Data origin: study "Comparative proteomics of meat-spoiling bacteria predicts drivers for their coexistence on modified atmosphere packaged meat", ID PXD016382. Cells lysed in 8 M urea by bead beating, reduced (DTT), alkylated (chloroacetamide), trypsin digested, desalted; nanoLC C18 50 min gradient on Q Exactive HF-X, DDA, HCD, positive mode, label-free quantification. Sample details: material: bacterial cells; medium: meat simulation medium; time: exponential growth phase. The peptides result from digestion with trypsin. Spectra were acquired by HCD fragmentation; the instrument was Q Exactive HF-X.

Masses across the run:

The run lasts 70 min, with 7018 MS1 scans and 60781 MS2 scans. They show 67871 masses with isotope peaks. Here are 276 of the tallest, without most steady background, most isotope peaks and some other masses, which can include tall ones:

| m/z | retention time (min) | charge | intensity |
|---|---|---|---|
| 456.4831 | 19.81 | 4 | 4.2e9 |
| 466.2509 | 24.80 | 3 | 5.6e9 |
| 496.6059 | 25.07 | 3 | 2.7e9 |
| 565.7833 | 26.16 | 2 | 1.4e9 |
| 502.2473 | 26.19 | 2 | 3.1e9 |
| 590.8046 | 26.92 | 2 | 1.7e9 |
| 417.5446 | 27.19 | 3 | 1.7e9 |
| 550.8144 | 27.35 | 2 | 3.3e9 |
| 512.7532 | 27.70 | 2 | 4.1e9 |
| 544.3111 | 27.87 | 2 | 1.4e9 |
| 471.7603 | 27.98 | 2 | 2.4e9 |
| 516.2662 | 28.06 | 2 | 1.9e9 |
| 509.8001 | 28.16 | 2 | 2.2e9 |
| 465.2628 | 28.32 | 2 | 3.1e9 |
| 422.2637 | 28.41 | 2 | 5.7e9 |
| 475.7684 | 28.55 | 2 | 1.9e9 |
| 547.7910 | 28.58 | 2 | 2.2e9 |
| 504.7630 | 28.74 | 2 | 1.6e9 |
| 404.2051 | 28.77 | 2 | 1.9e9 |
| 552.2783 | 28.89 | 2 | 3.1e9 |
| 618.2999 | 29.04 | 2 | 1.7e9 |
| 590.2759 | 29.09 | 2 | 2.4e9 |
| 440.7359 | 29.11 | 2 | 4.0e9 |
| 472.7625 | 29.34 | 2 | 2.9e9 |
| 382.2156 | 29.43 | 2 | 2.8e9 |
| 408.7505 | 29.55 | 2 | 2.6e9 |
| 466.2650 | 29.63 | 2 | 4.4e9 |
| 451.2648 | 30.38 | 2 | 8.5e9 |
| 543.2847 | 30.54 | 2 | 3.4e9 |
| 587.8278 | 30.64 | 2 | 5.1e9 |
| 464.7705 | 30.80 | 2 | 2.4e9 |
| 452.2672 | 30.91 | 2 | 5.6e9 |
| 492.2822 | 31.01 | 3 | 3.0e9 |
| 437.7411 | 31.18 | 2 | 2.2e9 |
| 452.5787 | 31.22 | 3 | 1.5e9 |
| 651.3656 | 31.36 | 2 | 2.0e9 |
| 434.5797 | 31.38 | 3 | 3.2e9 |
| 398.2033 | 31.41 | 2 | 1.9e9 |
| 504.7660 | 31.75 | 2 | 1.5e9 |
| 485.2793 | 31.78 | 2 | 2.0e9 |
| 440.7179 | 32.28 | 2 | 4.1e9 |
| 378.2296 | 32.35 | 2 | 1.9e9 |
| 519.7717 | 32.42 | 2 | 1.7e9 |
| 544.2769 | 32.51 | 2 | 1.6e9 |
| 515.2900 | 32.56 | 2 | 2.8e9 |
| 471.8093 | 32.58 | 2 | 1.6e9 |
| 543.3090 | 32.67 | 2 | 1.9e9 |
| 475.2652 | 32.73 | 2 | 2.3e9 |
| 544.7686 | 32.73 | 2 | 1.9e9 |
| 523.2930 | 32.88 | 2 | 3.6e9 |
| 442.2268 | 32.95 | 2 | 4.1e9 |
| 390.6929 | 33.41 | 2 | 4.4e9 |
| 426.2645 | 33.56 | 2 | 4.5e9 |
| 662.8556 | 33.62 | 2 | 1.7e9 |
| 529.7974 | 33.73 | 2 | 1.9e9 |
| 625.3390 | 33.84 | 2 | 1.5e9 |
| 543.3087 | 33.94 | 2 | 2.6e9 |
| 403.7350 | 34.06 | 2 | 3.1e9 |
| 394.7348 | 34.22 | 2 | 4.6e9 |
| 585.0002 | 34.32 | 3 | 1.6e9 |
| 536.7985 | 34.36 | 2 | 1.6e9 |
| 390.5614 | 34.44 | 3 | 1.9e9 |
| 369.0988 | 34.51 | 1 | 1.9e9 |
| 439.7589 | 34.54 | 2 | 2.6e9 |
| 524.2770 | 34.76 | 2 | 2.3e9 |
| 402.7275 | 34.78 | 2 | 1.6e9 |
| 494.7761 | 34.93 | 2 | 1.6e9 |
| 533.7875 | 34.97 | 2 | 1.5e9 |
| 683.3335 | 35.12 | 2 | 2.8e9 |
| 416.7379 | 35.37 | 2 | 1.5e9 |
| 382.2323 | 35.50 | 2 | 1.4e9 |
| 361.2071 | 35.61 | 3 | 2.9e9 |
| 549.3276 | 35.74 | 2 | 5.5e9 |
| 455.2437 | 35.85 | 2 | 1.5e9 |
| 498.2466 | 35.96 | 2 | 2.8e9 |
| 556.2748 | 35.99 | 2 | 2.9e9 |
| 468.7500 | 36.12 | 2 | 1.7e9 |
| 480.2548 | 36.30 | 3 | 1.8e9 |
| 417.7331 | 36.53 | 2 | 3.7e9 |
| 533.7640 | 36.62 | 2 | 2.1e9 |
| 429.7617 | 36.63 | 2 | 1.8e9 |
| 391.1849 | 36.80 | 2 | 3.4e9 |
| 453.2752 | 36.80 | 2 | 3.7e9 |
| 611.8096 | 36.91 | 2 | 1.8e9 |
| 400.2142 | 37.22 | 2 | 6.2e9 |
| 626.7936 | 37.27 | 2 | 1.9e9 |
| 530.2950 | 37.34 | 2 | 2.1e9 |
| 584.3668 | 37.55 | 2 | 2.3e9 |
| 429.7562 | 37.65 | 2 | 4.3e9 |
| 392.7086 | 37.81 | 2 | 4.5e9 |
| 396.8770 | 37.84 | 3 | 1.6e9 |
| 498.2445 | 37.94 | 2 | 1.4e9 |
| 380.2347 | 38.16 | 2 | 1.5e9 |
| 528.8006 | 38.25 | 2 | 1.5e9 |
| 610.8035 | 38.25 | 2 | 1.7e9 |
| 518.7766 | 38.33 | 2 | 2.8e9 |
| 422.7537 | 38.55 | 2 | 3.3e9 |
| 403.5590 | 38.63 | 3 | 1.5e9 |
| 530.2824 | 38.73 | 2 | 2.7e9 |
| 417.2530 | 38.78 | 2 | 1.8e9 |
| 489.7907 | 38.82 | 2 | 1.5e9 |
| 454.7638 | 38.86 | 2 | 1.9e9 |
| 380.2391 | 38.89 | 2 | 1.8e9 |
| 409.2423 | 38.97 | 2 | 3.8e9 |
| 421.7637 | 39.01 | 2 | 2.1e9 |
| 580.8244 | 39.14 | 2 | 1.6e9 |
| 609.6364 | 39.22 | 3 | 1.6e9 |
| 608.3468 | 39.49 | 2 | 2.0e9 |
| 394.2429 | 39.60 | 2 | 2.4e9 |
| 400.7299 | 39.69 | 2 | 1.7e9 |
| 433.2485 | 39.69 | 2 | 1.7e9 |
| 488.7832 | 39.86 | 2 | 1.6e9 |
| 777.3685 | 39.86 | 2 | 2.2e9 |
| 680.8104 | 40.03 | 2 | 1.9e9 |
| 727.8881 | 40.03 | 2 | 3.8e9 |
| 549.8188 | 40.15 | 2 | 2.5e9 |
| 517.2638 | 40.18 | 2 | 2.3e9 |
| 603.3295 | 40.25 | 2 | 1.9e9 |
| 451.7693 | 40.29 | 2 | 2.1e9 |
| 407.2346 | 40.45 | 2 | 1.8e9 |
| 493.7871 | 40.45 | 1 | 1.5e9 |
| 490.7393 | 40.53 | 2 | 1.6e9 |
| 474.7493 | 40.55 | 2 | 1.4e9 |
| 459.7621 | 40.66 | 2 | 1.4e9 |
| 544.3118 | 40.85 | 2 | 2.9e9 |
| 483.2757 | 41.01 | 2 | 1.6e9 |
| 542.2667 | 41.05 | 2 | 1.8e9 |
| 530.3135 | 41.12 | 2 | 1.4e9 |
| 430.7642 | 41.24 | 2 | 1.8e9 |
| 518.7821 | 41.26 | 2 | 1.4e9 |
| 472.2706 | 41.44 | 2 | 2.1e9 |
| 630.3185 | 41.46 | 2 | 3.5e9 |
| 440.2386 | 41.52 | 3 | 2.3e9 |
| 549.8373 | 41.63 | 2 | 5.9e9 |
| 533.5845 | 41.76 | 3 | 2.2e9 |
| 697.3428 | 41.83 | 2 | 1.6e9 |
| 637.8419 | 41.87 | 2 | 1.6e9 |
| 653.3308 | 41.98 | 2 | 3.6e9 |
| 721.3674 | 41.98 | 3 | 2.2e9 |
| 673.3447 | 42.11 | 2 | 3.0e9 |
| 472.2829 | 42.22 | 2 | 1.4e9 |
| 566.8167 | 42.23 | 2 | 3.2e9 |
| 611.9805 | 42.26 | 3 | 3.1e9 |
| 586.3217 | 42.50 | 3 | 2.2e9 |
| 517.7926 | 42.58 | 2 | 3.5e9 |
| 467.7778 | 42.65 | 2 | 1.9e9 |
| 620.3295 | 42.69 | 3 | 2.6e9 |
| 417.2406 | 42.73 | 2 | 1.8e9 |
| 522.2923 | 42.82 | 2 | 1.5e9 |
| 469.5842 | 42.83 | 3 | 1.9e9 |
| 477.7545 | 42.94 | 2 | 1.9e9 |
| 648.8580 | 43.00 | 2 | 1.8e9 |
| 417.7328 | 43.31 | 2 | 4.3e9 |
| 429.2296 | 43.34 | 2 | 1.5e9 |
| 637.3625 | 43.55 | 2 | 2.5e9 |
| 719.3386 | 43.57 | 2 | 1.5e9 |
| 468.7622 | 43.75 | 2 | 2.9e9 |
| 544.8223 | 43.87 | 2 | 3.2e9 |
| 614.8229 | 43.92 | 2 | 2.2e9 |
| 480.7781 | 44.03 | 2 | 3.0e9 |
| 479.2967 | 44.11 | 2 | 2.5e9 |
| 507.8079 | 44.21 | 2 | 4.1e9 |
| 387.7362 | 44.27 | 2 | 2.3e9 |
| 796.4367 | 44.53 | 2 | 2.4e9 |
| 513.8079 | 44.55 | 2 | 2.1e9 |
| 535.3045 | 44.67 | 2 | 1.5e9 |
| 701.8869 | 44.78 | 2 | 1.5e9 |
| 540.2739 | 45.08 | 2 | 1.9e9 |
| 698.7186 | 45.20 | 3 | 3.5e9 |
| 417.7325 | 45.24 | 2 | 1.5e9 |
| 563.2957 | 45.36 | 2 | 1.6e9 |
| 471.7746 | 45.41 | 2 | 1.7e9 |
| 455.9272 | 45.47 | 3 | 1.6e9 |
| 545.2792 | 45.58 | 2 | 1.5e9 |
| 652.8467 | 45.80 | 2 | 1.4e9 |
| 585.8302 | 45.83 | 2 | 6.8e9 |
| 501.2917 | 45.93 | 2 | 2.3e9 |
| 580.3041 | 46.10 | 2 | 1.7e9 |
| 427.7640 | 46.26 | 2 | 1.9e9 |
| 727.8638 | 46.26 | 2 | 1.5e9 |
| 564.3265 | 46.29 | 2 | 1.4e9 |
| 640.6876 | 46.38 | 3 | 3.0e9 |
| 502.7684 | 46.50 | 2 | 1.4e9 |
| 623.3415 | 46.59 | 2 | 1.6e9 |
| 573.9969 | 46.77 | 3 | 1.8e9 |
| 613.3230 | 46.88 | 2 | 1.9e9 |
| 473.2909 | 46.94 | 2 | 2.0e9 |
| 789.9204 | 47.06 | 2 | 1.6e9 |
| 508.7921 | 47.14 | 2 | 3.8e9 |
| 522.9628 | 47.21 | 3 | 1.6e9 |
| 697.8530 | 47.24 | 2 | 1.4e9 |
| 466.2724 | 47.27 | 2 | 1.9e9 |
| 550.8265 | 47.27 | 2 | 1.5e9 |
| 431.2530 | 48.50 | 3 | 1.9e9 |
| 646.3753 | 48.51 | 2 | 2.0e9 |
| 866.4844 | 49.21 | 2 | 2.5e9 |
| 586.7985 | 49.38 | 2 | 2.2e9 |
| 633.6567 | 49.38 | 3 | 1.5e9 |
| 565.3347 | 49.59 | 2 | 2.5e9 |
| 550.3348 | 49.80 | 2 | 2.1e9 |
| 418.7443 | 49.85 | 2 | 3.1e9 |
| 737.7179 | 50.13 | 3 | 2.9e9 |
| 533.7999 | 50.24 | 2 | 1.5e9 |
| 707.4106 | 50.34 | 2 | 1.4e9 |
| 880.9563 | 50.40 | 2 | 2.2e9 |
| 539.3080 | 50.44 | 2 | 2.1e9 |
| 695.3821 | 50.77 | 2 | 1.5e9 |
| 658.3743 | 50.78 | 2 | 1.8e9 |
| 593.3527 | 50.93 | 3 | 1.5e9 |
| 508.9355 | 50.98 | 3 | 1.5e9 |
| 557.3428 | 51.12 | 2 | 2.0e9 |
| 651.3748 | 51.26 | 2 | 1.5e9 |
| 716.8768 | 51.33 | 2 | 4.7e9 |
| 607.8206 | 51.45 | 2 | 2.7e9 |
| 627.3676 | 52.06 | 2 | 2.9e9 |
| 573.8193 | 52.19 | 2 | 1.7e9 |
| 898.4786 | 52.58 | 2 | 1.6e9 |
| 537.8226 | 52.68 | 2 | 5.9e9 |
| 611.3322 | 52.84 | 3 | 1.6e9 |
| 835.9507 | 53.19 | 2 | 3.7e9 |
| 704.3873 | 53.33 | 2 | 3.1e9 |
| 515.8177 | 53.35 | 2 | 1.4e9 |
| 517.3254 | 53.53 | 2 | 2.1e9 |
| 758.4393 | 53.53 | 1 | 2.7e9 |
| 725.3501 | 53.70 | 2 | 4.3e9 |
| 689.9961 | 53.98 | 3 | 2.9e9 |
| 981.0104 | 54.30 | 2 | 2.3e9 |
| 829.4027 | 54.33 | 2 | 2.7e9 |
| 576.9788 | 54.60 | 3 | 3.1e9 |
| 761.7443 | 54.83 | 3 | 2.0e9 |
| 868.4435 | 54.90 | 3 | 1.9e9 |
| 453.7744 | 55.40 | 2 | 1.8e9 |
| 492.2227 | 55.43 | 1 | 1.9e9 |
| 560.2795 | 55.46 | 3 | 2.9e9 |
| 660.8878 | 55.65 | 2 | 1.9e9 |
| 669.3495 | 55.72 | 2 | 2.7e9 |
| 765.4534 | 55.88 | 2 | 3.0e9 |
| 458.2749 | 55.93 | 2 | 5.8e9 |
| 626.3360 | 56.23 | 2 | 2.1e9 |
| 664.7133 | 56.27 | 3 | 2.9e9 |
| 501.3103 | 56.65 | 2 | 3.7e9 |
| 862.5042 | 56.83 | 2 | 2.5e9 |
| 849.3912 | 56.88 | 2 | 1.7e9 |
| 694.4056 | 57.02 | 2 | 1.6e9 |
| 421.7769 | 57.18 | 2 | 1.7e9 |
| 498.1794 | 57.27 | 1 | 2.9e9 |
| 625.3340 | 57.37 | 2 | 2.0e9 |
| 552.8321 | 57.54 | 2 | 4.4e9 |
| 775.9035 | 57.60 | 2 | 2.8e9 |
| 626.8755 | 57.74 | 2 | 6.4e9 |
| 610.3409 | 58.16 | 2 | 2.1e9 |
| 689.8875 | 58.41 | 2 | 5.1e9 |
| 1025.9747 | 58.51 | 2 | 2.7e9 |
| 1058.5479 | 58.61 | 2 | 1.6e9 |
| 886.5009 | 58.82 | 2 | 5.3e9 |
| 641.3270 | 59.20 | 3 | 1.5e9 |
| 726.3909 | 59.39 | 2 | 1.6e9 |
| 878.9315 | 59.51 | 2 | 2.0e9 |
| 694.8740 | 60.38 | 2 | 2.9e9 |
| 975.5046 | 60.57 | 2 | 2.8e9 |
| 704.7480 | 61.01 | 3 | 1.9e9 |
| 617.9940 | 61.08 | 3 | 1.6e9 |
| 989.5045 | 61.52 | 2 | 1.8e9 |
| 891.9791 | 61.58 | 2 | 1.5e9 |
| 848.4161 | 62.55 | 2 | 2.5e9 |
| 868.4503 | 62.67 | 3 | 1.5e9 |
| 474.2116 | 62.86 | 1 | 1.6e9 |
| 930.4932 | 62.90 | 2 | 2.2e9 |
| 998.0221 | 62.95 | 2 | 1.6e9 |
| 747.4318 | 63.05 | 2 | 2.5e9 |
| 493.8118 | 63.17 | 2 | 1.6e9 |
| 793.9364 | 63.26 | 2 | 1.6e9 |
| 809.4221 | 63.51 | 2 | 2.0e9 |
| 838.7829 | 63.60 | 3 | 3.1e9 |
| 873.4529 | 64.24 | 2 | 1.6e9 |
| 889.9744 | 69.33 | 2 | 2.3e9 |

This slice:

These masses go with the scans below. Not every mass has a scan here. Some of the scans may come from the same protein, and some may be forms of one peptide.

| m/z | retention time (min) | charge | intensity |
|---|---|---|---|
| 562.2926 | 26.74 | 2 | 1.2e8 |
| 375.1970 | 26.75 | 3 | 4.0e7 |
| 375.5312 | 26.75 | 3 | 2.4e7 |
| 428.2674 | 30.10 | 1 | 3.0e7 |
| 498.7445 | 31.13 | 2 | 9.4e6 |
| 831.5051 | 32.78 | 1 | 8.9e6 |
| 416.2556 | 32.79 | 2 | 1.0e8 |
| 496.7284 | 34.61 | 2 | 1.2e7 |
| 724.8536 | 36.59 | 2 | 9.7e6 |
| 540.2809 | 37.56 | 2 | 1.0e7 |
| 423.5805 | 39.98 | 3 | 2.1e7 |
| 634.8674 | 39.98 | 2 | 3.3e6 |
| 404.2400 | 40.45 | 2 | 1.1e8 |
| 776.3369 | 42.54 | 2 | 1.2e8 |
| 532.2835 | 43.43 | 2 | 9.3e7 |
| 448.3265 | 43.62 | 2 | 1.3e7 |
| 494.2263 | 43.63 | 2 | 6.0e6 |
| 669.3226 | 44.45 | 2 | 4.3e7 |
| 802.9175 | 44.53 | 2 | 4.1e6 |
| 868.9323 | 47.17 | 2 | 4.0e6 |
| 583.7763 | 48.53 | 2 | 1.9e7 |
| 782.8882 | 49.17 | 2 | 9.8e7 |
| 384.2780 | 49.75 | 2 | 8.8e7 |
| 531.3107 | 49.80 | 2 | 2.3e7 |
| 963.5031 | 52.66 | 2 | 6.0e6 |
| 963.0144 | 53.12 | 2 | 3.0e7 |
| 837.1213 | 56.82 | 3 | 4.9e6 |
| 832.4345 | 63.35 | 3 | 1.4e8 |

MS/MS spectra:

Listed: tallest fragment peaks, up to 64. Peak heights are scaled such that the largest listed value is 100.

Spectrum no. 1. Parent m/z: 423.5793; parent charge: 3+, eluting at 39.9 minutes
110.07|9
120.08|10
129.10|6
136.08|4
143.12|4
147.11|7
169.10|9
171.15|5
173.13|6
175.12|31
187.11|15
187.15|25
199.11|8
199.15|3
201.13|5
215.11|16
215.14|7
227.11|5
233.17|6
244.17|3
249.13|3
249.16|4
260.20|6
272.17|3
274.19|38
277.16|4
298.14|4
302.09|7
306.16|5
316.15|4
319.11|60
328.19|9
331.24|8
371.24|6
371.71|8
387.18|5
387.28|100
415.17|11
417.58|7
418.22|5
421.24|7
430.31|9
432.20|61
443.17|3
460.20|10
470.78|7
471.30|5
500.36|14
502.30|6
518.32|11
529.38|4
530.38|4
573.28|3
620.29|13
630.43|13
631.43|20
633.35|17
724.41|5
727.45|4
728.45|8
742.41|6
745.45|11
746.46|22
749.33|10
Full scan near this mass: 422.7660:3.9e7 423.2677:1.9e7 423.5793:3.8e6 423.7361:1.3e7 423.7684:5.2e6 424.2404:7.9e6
Ions assigned: 110.07 imm. H | 120.08 imm. F | 175.12 y1+ | 272.17 y2+ | 328.19 y5++ | 371.71 y6++ | 417.58 precursor-H2O+++ | 421.24 y7++ | 470.78 y8++ | 518.32 y4+ | 742.41 y6+
Likeliest peptide: QTVVVSHFVPR - very high, 99%

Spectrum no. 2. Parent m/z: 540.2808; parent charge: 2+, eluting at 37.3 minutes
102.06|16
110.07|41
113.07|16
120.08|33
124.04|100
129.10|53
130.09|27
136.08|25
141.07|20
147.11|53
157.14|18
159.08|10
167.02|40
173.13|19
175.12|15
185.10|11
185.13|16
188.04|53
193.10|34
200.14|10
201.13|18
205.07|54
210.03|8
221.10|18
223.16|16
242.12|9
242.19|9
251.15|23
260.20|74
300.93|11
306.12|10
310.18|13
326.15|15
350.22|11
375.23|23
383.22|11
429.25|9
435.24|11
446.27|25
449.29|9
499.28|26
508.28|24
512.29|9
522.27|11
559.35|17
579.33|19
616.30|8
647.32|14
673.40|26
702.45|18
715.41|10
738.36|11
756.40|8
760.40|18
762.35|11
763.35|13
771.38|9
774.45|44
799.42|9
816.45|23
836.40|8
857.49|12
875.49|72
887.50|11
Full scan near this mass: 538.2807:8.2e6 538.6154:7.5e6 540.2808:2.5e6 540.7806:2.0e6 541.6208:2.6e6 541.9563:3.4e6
Ions assigned: 129.10 y1-H2O+ | 130.09 y1-NH3+ | 141.07 b2-CH4SO+ | 147.11 y1+ | 205.07 b2+ | 242.12 b3-CH4SO+ | 242.19 y2-H2O+ | 260.20 y2+ | 306.12 b3+ | 375.23 y3+ | 429.25 y8-H2O++ | 446.27 y4+ | 508.28 precursor-CH4SO++ | 559.35 y5+ | 673.40 y6+ | 774.45 y7+ | 857.49 y8-H2O+ | 875.49 y8+
Likeliest peptide: GM[Oxidation]TTNLADLK - very high, 99%

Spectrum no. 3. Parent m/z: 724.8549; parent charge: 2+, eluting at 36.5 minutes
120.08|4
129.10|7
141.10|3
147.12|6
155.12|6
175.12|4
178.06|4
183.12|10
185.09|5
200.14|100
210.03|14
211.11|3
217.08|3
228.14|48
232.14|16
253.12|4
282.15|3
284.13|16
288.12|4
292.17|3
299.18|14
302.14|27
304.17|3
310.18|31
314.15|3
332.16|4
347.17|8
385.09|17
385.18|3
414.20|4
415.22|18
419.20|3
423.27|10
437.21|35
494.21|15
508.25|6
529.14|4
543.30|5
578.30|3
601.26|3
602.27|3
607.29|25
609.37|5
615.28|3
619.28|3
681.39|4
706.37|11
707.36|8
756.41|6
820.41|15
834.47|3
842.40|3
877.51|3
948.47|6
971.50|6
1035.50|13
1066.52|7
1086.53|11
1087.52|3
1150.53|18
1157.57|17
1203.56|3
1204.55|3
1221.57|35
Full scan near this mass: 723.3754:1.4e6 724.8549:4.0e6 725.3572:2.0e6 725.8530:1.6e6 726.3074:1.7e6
Ions assigned: 175.12 y1+ | 200.14 a2+ | 211.11 b2-NH3+ | 228.14 b2+ | 232.14 y2+ | 282.15 b3-NH3+ | 299.18 b3+ | 347.17 y3+ | 414.20 b4+ | 494.21 y4+ | 543.30 y5-CH4SO+ | 607.29 y5+ | 706.37 y6+ | 756.41 y7-CH4SO+ | 820.41 y7+ | 948.47 y8+ | 971.50 y9-CH4SO+ | 1035.50 y9+ | 1086.53 y10-CH4SO+ | 1150.53 y10+ | 1157.57 y11-CH4SO+ | 1203.56 y11-H2O+ | 1204.55 y11-NH3+ | 1221.57 y11+
Likeliest peptide: NIADSQNVIM[Oxidation]DGR - very high, 99%

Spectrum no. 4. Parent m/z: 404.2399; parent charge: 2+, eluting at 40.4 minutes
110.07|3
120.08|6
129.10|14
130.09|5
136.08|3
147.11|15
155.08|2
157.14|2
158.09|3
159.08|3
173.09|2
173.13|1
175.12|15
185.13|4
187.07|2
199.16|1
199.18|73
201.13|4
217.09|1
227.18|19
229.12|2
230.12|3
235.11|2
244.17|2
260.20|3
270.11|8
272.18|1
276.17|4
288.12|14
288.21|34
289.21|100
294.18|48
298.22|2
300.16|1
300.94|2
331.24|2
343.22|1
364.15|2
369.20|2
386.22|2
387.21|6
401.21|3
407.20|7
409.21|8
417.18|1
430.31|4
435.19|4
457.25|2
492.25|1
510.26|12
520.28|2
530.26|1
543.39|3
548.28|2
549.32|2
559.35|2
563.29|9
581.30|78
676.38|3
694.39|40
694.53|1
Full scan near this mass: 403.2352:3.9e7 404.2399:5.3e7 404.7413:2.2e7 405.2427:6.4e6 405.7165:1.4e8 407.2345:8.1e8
Ions assigned: 120.08 imm. F | 129.10 y1-H2O+ | 130.09 y1-NH3+ | 147.11 y1+ | 155.08 int AT-H2O | 157.14 int LA-CO | 173.09 int AT | 185.13 int LA | 199.18 a2+ | 217.09 int TD | 227.18 b2+ | 270.11 int ATD-H2O | 276.17 y2-H2O+ | 288.12 int ATD | 294.18 y2+ | 298.22 b3+ | 364.15 int TDF | 401.21 int LATD | 409.21 y3+ | 435.19 int ATDF | 492.25 y4-H2O+ | 510.26 y4+ | 563.29 y5-H2O+ | 581.30 y5+ | 676.38 y6-H2O+ | 694.39 y6+
Likeliest peptide: ILATDFK - very high, 99%

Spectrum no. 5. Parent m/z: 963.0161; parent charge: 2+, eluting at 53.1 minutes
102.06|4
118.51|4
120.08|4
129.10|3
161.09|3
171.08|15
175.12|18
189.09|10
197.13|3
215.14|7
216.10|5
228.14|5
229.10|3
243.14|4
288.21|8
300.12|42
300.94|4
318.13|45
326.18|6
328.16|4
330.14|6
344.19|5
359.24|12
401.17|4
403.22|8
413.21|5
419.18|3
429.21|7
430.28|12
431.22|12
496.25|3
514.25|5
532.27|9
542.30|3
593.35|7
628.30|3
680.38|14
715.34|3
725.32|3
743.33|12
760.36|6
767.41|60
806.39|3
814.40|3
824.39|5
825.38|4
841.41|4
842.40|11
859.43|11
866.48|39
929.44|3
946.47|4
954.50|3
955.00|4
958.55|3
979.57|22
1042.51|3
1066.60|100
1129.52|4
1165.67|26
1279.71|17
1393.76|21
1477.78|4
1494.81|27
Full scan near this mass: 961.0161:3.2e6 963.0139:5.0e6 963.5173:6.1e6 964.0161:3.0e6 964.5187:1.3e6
Ions assigned: 102.06 imm. E | 161.09 a2+ | 171.08 b2-H2O+ | 175.12 y1+ | 189.09 b2+ | 197.13 int IT-H2O | 215.14 int IT | 216.10 int TN | 229.10 int NN | 243.14 int EI | 288.21 y2+ | 300.12 b3-H2O+ | 318.13 b3+ | 326.18 int TEI-H2O | 328.16 int NNV | 330.14 int TNN | 344.19 int TEI | 359.24 y3+ | 403.22 a4+ | 413.21 b4-H2O+ | 429.21 int TNNV | 430.28 y4+ | 431.22 b4+ | 514.25 b5-H2O+ | 532.27 b5+ | 593.35 y5+ | 628.30 b6-H2O+ | 680.38 y6+ | 743.33 b7-NH3+ | 760.36 b7+ | 767.41 y7+ | 841.41 b8-H2O+ | 842.40 b8-NH3+ | 859.43 b8+ | 866.48 y8+ | 929.44 b9-NH3+ | 954.50 precursor-NH3++ | 955.00 precursor-NH3++ M+1 | 979.57 y9+ | 1042.51 b10-NH3+ | 1066.60 y10+ | 1165.67 y11+ | 1279.71 y12+ | 1393.76 y13+ | 1477.78 y14-NH3+ | 1494.81 y14+
Likeliest peptide: STEITNNVSLVSSYAAIR - very high, 99%

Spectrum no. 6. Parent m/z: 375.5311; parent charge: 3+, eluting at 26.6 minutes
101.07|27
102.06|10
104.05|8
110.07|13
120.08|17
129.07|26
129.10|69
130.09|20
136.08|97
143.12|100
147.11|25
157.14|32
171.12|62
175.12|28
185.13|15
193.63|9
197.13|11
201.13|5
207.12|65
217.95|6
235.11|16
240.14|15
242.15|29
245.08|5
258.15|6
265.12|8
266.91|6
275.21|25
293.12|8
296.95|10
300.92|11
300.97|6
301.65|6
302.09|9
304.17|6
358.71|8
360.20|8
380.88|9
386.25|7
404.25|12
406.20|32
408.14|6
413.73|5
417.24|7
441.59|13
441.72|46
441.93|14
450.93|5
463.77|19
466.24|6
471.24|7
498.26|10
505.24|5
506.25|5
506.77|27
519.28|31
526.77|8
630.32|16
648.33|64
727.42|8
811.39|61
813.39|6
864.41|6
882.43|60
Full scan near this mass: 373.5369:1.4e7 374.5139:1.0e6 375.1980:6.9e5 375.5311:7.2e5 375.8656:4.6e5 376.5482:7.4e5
Ions assigned: 101.07 a2+ | 102.06 imm. E | 129.07 b2+ | 129.10 y1-H2O+ | 130.09 y1-NH3+ | 136.08 imm. Y | 143.12 int GL-CO | 147.11 y1+ | 157.14 int LA-CO | 171.12 int GL | 185.13 int LA | 193.63 y3-H2O++ | 207.12 int AY-CO | 235.11 int AY | 240.14 int EK-H2O | 242.15 b3+ | 258.15 int EK | 265.12 int YE-CO | 275.21 y2+ | 293.12 int YE | 386.25 y3-H2O+ | 404.25 y3+ | 406.20 y6++ | 408.14 int YED | 441.72 y7++ | 498.26 y8++ | 519.28 y4+ | 526.77 y9++ | 630.32 y5-H2O+ | 648.33 y5+ | 811.39 y6+ | 864.41 y7-H2O+ | 882.43 y7+
Likeliest peptide: AGLAYEDEKK as its M+1 isotope - very high, 99%

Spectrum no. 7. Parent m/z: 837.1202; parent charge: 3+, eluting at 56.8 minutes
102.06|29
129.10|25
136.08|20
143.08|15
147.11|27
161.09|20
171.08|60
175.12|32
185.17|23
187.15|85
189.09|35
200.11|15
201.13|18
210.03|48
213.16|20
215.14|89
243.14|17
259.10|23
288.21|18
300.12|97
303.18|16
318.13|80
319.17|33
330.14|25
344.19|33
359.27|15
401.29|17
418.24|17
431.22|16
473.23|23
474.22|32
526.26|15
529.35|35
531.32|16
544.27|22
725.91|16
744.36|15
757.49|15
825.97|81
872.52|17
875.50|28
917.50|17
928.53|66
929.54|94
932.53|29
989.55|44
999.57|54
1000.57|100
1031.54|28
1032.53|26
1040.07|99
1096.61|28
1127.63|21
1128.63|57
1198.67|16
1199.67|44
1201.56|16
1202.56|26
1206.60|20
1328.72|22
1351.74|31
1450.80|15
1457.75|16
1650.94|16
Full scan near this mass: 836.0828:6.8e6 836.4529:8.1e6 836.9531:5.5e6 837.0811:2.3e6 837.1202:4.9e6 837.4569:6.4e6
Against scan 5, this peptide measures about 584.32 Da heavier. Recurring here: scan 5's b2+, b3+ and b4+. Moved by the same mass: that scan's y7+ to 1351.74 (y12+ here), y8+ to 1450.80 (y13+ here).
Ions assigned: 102.06 imm. E | 129.10 y1-H2O+ | 136.08 imm. Y | 147.11 y1+ | 161.09 a2+ | 171.08 b2-H2O+ | 189.09 b2+ | 300.12 b3-H2O+ | 318.13 b3+ | 359.27 y3+ | 431.22 b4+ | 725.91 y13++ | 825.97 y15++ | 875.50 y16++ | 932.53 y17++ | 989.55 y18++ | 1040.07 y19++ | 1096.61 y20++ | 1351.74 y12+ | 1450.80 y13+
Likeliest peptide: STEITNNVSLVSSYAAIREDLVK - very high, 99%
Probably co-isolated: TLEEAQAGDNIGALLR (2+, m/z 835.95): 175.12 y1+ | 215.14 b2+ | 288.21 y2+ | 344.19 b3+ | 401.29 y3+ | 473.23 b4+ | 529.35 y5+ | 544.27 b5+ | 928.53 y9+ | 999.57 y10+ | 1127.63 y11+ | 1198.67 y12+

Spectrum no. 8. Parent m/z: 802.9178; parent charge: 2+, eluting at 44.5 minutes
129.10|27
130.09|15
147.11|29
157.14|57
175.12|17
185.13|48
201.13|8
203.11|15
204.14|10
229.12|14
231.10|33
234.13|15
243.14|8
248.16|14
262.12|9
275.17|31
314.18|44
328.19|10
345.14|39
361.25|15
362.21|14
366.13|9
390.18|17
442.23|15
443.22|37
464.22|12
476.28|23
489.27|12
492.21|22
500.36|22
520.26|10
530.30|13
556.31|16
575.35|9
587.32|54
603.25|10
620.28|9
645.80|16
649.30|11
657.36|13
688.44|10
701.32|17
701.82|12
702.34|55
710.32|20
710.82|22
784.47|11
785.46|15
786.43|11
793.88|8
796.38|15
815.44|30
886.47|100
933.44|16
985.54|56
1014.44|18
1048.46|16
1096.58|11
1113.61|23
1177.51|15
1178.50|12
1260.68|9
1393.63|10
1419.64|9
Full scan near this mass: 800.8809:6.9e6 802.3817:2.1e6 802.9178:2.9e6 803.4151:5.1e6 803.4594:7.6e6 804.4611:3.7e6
Ions assigned: 129.10 y1-H2O+ | 130.09 y1-NH3+ | 147.11 y1+ | 201.13 int ID-CO | 203.11 a2+ | 204.14 y2+ | 229.12 int ID | 231.10 b2+ | 275.17 y3+ | 345.14 b3+ | 362.21 y4+ | 390.18 int NFQ | 464.22 a4+ | 492.21 b4+ | 530.30 y6+ | 587.32 y7+ | 603.25 b5-NH3+ | 620.28 b5+ | 702.34 y8+ | 815.44 y9+ | 886.47 y10+ | 985.54 y11+ | 1096.58 y12-NH3+ | 1113.61 y12+ | 1260.68 y13+
Likeliest peptide: TENFQVAIDGPASAGK - high, 90%
Probably co-isolated: AIELEDHFENMGAK (2+, m/z 802.38): 185.13 b2+ | 314.18 b3+ | 520.26 y5+ | 649.30 y6+ | 796.38 y7+ | 933.44 y8+ | 1048.46 y9+ | 1177.51 y10+ | 1419.64 y12+

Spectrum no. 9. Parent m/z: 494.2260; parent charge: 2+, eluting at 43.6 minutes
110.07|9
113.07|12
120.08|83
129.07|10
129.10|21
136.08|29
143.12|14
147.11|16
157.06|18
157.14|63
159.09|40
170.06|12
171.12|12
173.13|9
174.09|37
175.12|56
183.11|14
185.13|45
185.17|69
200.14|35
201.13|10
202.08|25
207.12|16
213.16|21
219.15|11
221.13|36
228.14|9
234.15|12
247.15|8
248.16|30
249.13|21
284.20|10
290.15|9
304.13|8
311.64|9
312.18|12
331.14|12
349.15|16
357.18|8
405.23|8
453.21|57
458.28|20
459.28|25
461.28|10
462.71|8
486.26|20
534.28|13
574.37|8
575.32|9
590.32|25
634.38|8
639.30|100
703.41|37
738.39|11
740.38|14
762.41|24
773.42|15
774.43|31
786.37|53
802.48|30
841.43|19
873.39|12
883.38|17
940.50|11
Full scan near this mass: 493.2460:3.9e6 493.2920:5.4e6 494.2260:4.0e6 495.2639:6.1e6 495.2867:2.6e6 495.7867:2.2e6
Ions assigned: 120.08 imm. F | 136.08 imm. Y | 159.09 imm. W | 174.09 a2+ | 175.12 y1+ | 202.08 b2+ | 290.15 y2+ | 311.64 y4-NH3++ | 331.14 b3-H2O+ | 349.15 b3+ | 453.21 y3+ | 639.30 y4+ | 786.37 y5+
Likeliest peptide: NSFWYDR - very high, 99%

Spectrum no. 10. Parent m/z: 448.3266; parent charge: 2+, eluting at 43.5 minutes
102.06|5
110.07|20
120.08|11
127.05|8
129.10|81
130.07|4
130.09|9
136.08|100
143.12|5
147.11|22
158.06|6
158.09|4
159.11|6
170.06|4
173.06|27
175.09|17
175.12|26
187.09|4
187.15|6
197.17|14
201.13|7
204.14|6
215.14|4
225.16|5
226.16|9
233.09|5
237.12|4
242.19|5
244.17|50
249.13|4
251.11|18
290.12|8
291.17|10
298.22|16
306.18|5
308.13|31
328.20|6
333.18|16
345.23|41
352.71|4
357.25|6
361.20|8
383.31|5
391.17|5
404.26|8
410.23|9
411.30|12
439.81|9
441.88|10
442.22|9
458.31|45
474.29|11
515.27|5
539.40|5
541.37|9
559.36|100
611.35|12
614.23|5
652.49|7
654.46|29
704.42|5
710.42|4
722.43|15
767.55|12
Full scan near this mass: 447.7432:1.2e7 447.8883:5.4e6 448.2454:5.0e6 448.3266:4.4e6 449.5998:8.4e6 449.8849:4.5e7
Ions assigned: 129.10 y1-H2O+ | 130.09 y1-NH3+ | 147.11 y1+ | 225.16 b2-NH3+ | 226.16 y2-H2O+ | 242.19 b2+ | 244.17 y2+ | 357.25 y3+ | 439.81 precursor-NH3++ | 539.40 b5+ | 541.37 y5+ | 652.49 b6+ | 654.46 y6+ | 767.55 y7+
Likeliest peptide: KIIALLPK - very high, 99%

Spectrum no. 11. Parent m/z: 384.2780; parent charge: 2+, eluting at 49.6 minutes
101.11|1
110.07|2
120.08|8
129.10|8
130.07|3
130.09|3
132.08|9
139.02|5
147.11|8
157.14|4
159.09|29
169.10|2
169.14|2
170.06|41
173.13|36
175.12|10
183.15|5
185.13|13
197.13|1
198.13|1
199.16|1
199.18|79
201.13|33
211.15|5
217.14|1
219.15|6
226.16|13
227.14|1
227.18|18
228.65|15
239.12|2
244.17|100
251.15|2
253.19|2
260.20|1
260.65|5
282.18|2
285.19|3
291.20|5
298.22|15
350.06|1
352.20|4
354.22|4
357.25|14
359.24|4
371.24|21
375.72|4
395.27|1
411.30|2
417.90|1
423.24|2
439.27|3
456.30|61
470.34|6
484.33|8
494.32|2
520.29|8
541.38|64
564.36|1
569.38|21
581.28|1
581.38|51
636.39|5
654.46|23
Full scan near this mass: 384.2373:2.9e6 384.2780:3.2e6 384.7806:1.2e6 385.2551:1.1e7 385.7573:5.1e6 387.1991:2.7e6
Relative to scan 10, the neutral mass is about 128.10 Da lighter. Shared peaks include scan 10's y1+, y2+, y3+, y5+ and y6+. Shifted by that mass: that scan's b5+ to 411.30 (b4+ here).
Ions assigned: 101.11 imm. K | 129.10 y1-H2O+ | 130.09 y1-NH3+ | 147.11 y1+ | 157.14 int IA-CO | 183.15 int LP-CO | 185.13 int IA | 199.18 a2+ | 211.15 int LP | 226.16 y2-H2O+ | 227.14 y2-NH3+ | 227.18 b2+ | 244.17 y2+ | 298.22 b3+ | 357.25 y3+ | 395.27 int ALLP | 411.30 b4+ | 470.34 y4+ | 541.38 y5+ | 654.46 y6+
Likeliest peptide: IIALLPK - very high, 99%

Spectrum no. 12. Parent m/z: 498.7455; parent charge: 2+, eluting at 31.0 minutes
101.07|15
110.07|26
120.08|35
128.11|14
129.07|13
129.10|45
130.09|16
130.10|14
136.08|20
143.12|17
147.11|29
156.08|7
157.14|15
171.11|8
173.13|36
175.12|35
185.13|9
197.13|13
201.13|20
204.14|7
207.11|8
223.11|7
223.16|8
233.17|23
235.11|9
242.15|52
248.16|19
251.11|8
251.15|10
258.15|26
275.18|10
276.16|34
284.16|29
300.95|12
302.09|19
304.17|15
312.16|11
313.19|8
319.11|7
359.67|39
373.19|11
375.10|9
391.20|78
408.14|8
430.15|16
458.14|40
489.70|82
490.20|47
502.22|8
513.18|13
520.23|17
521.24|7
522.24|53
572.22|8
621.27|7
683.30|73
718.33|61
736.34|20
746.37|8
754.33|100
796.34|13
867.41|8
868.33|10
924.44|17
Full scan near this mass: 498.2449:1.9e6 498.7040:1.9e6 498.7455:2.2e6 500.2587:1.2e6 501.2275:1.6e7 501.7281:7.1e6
Ions assigned: 101.07 a2+ | 129.07 b2+ | 129.10 y1-H2O+ | 130.09 y1-NH3+ | 136.08 imm. Y | 147.11 y1+ | 242.15 b3+ | 258.15 y2-H2O+ | 276.16 y2+ | 313.19 b4+ | 408.14 int YED | 502.22 y4-H2O+ | 520.23 y4+ | 683.30 y5+ | 754.33 y6+ | 867.41 y7+ | 924.44 y8+
Likeliest peptide: AGLAYEDEK as its M+1 isotope - very high, 99%

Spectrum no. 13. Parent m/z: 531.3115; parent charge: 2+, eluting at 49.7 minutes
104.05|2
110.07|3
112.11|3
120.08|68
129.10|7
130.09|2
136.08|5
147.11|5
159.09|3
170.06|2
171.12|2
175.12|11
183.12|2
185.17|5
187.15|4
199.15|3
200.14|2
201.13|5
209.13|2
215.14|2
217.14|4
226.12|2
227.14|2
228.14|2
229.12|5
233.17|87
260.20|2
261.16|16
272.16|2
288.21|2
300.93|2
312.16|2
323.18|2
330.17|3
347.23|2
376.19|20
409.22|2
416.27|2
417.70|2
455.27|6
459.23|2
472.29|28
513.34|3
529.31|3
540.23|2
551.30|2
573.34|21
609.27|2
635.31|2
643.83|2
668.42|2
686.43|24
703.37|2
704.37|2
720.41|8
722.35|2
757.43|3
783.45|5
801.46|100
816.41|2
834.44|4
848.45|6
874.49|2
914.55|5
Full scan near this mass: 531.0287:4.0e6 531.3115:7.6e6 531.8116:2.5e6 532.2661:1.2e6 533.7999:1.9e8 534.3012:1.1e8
Ions assigned: 120.08 imm. F | 175.12 y1+ | 183.12 int TV-H2O | 187.15 int LT-CO | 201.13 int TV | 215.14 int LT | 228.14 y4-NH3++ | 229.12 int ID | 233.17 a2+ | 261.16 b2+ | 312.16 int DLT-H2O | 330.17 int DLT | 376.19 b3+ | 455.27 y4-NH3+ | 472.29 y4+ | 573.34 y5+ | 668.42 y6-H2O+ | 686.43 y6+ | 783.45 y7-H2O+ | 801.46 y7+ | 914.55 y8+
Likeliest peptide: FIDLTPTVR - very high, 99%

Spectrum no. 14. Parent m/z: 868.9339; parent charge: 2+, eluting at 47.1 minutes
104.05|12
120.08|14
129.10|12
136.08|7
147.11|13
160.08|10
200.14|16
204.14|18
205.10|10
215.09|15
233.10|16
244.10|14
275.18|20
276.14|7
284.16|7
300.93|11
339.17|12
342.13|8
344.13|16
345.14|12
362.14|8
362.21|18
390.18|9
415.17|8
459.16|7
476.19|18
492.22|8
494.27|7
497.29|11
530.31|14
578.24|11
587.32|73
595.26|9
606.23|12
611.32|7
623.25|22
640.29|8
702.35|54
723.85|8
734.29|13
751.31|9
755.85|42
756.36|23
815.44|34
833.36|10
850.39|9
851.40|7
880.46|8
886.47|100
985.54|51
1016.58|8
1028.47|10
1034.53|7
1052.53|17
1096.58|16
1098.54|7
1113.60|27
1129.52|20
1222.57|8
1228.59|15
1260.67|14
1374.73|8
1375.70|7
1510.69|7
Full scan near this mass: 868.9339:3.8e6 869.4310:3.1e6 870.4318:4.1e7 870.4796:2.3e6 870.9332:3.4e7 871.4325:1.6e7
Ions assigned: 104.05 imm. M | 120.08 imm. F | 129.10 y1-H2O+ | 147.11 y1+ | 204.14 y2+ | 205.10 a2+ | 215.09 b2-H2O+ | 233.10 b2+ | 244.10 int EN | 275.18 y3+ | 276.14 int FQ | 344.13 b3-H2O+ | 345.14 int TEN | 362.14 b3+ | 362.21 y4+ | 390.18 int NFQ | 459.16 b4-NH3+ | 476.19 b4+ | 492.22 int TENF | 530.31 y6+ | 587.32 y7+ | 595.26 a5+ | 606.23 b5-NH3+ | 623.25 b5+ | 702.35 y8+ | 734.29 b6-NH3+ | 751.31 b6+ | 815.44 y9+ | 833.36 b7-NH3+ | 850.39 b7+ | 886.47 y10+ | 985.54 y11+ | 1096.58 y12-NH3+ | 1113.60 y12+ | 1260.67 y13+ | 1374.73 y14+
Likeliest peptide: MTENFQVAIDGPASAGK as its M+1 isotope - very high, 99%

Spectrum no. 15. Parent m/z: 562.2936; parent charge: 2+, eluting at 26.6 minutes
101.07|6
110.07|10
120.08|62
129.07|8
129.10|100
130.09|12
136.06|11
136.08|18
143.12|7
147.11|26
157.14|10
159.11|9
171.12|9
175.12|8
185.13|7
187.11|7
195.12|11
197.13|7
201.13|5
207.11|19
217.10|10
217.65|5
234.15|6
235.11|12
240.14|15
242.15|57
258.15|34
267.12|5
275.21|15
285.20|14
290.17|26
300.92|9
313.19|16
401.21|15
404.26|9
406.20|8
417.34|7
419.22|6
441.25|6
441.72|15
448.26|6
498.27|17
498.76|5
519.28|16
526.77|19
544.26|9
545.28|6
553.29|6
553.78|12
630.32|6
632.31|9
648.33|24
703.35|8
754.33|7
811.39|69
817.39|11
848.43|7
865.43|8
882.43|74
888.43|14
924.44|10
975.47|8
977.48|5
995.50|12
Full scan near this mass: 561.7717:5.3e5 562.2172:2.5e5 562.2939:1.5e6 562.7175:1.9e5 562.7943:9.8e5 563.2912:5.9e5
Ions assigned: 101.07 a2+ | 129.07 b2+ | 129.10 y1-H2O+ | 130.09 y1-NH3+ | 136.08 imm. Y | 143.12 int GL-CO | 147.11 y1+ | 157.14 int LA-CO | 171.12 int GL | 185.13 int LA | 207.11 int AY-CO | 235.11 int AY | 240.14 int EK-H2O | 242.15 b3+ | 258.15 int EK | 275.21 y2+ | 285.20 a4+ | 313.19 b4+ | 404.26 y3+ | 406.20 y6++ | 441.72 y7++ | 498.27 y8++ | 519.28 y4+ | 526.77 y9++ | 553.29 precursor-H2O++ | 553.78 precursor-NH3++ | 630.32 y5-H2O+ | 648.33 y5+ | 811.39 y6+ | 882.43 y7+ | 977.48 b9+
Likeliest peptide: AGLAYEDEKK - very high, 99%

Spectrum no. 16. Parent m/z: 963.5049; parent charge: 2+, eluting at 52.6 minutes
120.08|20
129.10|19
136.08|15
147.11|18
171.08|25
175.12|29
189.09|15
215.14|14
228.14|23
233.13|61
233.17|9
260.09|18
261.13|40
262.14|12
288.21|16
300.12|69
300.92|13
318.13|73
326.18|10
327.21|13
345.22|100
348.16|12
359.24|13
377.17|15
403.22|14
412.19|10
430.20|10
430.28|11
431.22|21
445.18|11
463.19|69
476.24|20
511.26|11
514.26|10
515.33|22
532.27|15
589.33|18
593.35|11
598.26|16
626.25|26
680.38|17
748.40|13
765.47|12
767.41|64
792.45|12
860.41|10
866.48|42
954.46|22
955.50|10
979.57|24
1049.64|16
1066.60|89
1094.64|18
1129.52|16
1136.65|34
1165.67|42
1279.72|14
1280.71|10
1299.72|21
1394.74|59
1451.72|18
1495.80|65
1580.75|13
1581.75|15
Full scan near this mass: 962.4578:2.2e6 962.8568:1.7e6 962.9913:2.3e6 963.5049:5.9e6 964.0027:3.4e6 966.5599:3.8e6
Compared with scan 5, the neutral mass is about 0.98 Da heavier. The peaks in common include that scan's y5+, y6+, y7+, y8+, y9+, y10+, y11+ and y12+. Moved by the same mass: scan 5's b8+ to 860.41, y13+ to 1394.74, y14+ to 1495.80.
Ions assigned: 136.08 imm. Y | 171.08 b2-H2O+ | 175.12 y1+ | 189.09 b2+ | 215.14 int IT | 288.21 y2+ | 300.12 b3-H2O+ | 318.13 b3+ | 359.24 y3+ | 403.22 a4+ | 430.20 int TN[Deamidated]NV | 430.28 y4+ | 431.22 b4+ | 514.26 b5-H2O+ | 532.27 b5+ | 593.35 y5+ | 680.38 y6+ | 748.40 y14++ | 767.41 y7+ | 860.41 b8+ | 866.48 y8+ | 979.57 y9+ | 1066.60 y10+ | 1165.67 y11+ | 1279.72 y12+ | 1394.74 y13+ | 1495.80 y14+
Likeliest peptide: STEITN[Deamidated]NVSLVSSYAAIR - moderate, 65%; STEITNN[Deamidated]VSLVSSYAAIR - very low, 30%
The site of the modification is ambiguous.

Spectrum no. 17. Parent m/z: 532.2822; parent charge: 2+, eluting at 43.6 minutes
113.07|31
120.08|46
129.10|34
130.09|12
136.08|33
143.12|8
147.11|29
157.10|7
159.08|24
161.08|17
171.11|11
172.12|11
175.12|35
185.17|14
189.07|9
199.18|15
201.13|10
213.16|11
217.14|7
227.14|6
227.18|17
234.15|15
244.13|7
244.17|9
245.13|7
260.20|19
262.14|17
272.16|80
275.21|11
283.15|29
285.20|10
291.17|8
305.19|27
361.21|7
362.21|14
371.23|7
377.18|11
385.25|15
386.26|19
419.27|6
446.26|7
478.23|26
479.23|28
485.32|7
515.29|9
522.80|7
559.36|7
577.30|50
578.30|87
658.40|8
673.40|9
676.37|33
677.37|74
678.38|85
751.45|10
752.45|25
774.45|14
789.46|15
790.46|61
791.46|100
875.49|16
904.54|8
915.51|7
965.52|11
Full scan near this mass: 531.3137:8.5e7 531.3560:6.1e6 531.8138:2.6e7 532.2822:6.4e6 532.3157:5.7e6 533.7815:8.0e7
Relative to scan 2, the neutral mass is about 16.00 Da lighter. The peaks in common include that scan's y1+, y2+, y4+, y5+, y6+, y7+ and y8+. Shifted by that mass: that scan's b2+ to 189.07.
Ions assigned: 129.10 y1-H2O+ | 130.09 y1-NH3+ | 147.11 y1+ | 161.08 a2+ | 189.07 b2+ | 260.20 y2+ | 446.26 y4+ | 559.36 y5+ | 673.40 y6+ | 774.45 y7+ | 875.49 y8+
Likeliest peptide: GMTTNLADLK - high, 90%
Probably co-isolated: TGILVVTSDR (2+, m/z 530.81): 159.08 b2+ | 175.12 y1+ | 272.16 b3+ | 377.18 y3+ | 385.25 b4+ | 478.23 y4+ | 577.30 y5+ | 676.37 y6+ | 789.46 y7+

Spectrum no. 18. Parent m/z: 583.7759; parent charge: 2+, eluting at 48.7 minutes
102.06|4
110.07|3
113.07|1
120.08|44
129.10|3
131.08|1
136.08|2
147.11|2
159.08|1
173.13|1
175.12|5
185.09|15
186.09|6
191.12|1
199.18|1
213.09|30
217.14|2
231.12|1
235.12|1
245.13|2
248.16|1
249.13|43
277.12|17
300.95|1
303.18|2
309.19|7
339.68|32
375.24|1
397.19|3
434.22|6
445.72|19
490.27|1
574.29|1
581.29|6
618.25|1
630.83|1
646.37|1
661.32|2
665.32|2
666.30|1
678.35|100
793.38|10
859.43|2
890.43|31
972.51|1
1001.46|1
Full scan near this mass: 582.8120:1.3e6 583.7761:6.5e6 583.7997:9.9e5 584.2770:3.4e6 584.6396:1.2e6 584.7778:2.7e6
Ions assigned: 102.06 imm. E | 120.08 imm. F | 175.12 y1+ | 185.09 int PD-CO | 213.09 int PD | 217.14 int PF-CO | 245.13 int PF | 249.13 a2+ | 277.12 b2+ | 303.18 y2+ | 339.68 y5++ | 397.19 y6++ | 434.22 y3+ | 445.72 y7++ | 581.29 y4+ | 661.32 y5-NH3+ | 678.35 y5+ | 793.38 y6+ | 890.43 y7+ | 1001.46 y8-H2O+
Likeliest peptide: FEPDPFMQR - very high, 99%

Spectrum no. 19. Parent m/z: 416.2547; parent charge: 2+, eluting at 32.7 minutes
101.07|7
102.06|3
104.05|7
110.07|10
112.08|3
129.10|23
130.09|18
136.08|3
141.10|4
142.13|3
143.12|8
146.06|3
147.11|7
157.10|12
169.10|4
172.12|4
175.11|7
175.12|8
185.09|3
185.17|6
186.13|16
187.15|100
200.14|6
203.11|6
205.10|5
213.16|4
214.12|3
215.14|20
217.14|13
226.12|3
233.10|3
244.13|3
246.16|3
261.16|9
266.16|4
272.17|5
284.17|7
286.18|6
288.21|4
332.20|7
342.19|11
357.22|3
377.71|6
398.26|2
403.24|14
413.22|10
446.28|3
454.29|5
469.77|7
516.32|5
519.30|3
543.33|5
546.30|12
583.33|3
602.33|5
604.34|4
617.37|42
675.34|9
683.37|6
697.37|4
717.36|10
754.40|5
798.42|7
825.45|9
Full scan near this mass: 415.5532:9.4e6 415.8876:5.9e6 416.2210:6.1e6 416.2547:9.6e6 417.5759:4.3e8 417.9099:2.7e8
Ions assigned: 129.10 y1-H2O+ | 130.09 y1-NH3+ | 147.11 y1+ | 187.15 a2+ | 215.14 b2+ | 244.13 y2-NH3+ | 261.16 y2+ | 286.18 int TLA | 332.20 y3+ | 357.22 y7-NH3++ | 403.24 y4+ | 516.32 y5+ | 617.37 y6+
Likeliest peptide: TITLAANK - very high, 99%
Probably co-isolated: TTMLTNEGIHK (3+, m/z 415.55): 203.11 b2+ | 284.17 y2+ | 454.29 y4+ | 583.33 y5+ | 697.37 y6+ | 798.42 y7+

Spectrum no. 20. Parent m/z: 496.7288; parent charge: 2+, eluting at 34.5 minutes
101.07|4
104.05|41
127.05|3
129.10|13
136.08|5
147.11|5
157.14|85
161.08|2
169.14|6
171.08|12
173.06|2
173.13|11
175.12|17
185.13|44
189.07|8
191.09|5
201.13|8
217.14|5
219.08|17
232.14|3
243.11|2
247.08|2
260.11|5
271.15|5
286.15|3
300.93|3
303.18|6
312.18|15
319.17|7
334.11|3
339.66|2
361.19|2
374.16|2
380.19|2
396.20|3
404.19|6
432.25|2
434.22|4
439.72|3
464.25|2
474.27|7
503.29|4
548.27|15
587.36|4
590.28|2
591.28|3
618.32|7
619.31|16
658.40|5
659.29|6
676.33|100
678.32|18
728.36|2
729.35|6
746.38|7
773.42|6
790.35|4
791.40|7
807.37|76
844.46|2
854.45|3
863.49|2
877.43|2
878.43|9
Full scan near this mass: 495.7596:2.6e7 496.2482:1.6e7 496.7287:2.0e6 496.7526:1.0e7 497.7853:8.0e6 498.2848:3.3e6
Ions assigned: 101.07 imm. Q | 104.05 imm. M | 129.10 y1-H2O+ | 147.11 y1+ | 219.08 a2+ | 247.08 b2+ | 319.17 y3+ | 432.25 y4+ | 503.29 y5+ | 618.32 y6+ | 728.36 y7-H2O+ | 729.35 y7-NH3+ | 746.38 y7+ | 877.43 y8+
Likeliest peptide: DMQDALGDK - high, 90%

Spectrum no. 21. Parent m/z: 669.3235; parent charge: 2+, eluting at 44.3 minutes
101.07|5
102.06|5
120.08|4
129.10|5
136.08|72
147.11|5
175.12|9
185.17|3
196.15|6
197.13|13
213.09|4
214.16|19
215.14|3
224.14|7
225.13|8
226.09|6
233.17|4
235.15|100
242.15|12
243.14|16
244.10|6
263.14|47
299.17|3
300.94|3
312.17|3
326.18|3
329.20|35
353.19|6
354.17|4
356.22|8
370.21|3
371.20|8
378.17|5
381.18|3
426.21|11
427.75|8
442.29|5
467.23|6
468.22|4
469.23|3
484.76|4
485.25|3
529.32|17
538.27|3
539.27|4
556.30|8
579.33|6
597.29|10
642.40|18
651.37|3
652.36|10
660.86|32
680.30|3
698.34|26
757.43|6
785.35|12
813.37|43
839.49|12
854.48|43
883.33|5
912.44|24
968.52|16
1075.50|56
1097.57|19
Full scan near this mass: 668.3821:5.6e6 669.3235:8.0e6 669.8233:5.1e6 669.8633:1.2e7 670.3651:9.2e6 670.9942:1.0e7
Ions assigned: 136.08 imm. Y | 175.12 y1+ | 235.15 a2+ | 263.14 b2+ | 378.17 int YVD | 426.21 b3+ | 469.23 y3+ | 597.29 y5+ | 698.34 y6+ | 813.37 y7+ | 912.44 y8+ | 1075.50 y9+
Likeliest peptide: YVYVDTGAMYR - very high, 99%
Probably co-isolated: QLENPDISIPGR (2+, m/z 669.86): 242.15 b2+ | 329.20 y3+ | 371.20 b3+ | 529.32 y5+ | 642.40 y6+ | 757.43 y7+ | 854.48 y8+ | 968.52 y9+ | 1097.57 y10+

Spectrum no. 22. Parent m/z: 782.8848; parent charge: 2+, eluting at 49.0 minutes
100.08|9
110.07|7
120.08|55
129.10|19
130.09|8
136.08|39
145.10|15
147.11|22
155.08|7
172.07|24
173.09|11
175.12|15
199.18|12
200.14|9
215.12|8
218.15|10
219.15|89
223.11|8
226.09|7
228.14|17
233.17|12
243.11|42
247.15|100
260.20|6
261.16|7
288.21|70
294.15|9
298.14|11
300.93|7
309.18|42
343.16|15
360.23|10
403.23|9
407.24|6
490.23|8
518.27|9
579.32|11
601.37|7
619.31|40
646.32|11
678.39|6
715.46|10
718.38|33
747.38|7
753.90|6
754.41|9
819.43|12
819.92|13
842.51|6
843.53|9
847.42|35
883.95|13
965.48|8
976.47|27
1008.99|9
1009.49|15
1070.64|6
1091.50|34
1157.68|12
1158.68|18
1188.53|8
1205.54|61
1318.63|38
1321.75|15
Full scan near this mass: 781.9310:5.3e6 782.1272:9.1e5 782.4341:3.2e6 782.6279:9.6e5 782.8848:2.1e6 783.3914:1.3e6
Ions assigned: 120.08 imm. F | 175.12 y1+ | 200.14 int LN-CO | 219.15 a2+ | 228.14 int LN | 233.17 int FL-CO | 247.15 b2+ | 261.16 int FL | 288.21 y2+ | 343.16 int LND | 360.23 b3+ | 403.23 y3+ | 490.23 int FLND | 518.27 y4+ | 619.31 y5+ | 718.38 y6+ | 847.42 y7+ | 976.47 y8+ | 1091.50 y9+ | 1205.54 y10+ | 1318.63 y11+
Likeliest peptide: VFLNDEEVTDDIR - very high, 99%

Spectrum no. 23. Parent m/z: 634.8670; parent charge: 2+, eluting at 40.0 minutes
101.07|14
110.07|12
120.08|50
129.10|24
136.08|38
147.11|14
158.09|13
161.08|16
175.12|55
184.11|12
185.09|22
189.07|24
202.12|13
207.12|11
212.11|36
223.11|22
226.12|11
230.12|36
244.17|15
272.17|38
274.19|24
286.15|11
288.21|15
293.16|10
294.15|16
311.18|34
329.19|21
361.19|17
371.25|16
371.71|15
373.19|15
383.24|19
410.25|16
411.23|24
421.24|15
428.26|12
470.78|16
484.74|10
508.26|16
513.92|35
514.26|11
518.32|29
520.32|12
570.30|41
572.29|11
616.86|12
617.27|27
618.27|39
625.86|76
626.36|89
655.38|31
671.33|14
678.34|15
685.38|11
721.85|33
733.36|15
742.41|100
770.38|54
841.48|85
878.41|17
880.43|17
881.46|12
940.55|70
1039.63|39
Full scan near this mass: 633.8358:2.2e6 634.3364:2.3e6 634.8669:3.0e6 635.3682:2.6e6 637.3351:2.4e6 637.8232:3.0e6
The same neutral mass as scan 1, in a different charge state and at about the same time. Recurring here: that scan's y1+, y2+, y4+, y6+, y6++, y7++ and y8++.
Ions assigned: 101.07 a1+ | 110.07 imm. H | 120.08 imm. F | 158.09 y1-NH3+ | 175.12 y1+ | 202.12 a2+ | 212.11 b2-H2O+ | 230.12 b2+ | 272.17 y2+ | 311.18 b3-H2O+ | 329.19 b3+ | 371.25 y3+ | 371.71 y6++ | 410.25 b4-H2O+ | 411.23 b4-NH3+ | 421.24 y7++ | 428.26 b4+ | 470.78 y8++ | 518.32 y4+ | 625.86 precursor-H2O++ | 626.36 precursor-NH3++ | 655.38 y5+ | 742.41 y6+ | 841.48 y7+ | 881.46 b8-NH3+ | 940.55 y8+ | 1039.63 y9+
Likeliest peptide: QTVVVSHFVPR - very high, 99%

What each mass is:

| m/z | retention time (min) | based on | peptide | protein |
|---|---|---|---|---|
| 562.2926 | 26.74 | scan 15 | AGLAYEDEKK | cmk |
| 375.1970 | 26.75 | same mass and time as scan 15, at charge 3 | AGLAYEDEKK | cmk |
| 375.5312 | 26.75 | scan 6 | AGLAYEDEKK as its M+1 isotope | cmk |
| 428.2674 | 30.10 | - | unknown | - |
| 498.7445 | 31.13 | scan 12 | AGLAYEDEK as its M+1 isotope | cmk |
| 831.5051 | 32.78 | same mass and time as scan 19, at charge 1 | TITLAANK | cmk |
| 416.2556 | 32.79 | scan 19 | TITLAANK | cmk |
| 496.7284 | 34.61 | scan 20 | DMQDALGDK | Metallophosphoesterase (A0AB35FXK3) |
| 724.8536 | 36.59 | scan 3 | NIADSQNVIM[Oxidation]DGR | cmk |
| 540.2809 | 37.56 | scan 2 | GM[Oxidation]TTNLADLK | a variant or close relative of cmk |
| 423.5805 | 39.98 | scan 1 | QTVVVSHFVPR | Metallophosphoesterase (A0AB35FXK3) |
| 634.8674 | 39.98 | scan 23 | QTVVVSHFVPR | Metallophosphoesterase (A0AB35FXK3) |
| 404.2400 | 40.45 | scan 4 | ILATDFK | cmk |
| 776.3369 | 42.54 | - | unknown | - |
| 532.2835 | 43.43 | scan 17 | GMTTNLADLK | a variant or close relative of cmk |
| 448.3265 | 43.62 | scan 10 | KIIALLPK | cmk |
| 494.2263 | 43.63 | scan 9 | NSFWYDR | Metallophosphoesterase (A0AB35FXK3) |
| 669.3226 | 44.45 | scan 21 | YVYVDTGAMYR | cmk |
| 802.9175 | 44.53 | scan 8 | TENFQVAIDGPASAGK | cmk |
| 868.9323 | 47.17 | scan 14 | MTENFQVAIDGPASAGK as its M+1 isotope | cmk |
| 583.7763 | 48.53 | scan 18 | FEPDPFMQR | cmk |
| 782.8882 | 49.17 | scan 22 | VFLNDEEVTDDIR | cmk |
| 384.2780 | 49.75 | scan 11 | IIALLPK | cmk |
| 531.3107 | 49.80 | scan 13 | FIDLTPTVR | Metallophosphoesterase (A0AB35FXK3) |
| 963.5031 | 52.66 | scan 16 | STEITN[Deamidated]NVSLVSSYAAIR (site uncertain) | cmk |
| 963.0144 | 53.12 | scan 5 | STEITNNVSLVSSYAAIR | cmk |
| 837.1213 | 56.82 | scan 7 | STEITNNVSLVSSYAAIREDLVK | cmk |
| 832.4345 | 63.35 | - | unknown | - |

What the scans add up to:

- Scans 1, 9, 13, 20 and 23: 4 peptides of Metallophosphoesterase (KII88_02155, A0AB35FXK3). These scans cover residues 56-64, 98-106, 133-139 and 169-179 of its 269 residues.
- Scans 2, 3, 4, 5, 6, 7, 8, 10, 11, 12, 14, 15, 16, 17, 18, 19, 21 and 22: 15 peptides of Cytidylate kinase (cmk, A0AB35G0M4) or of its close relatives.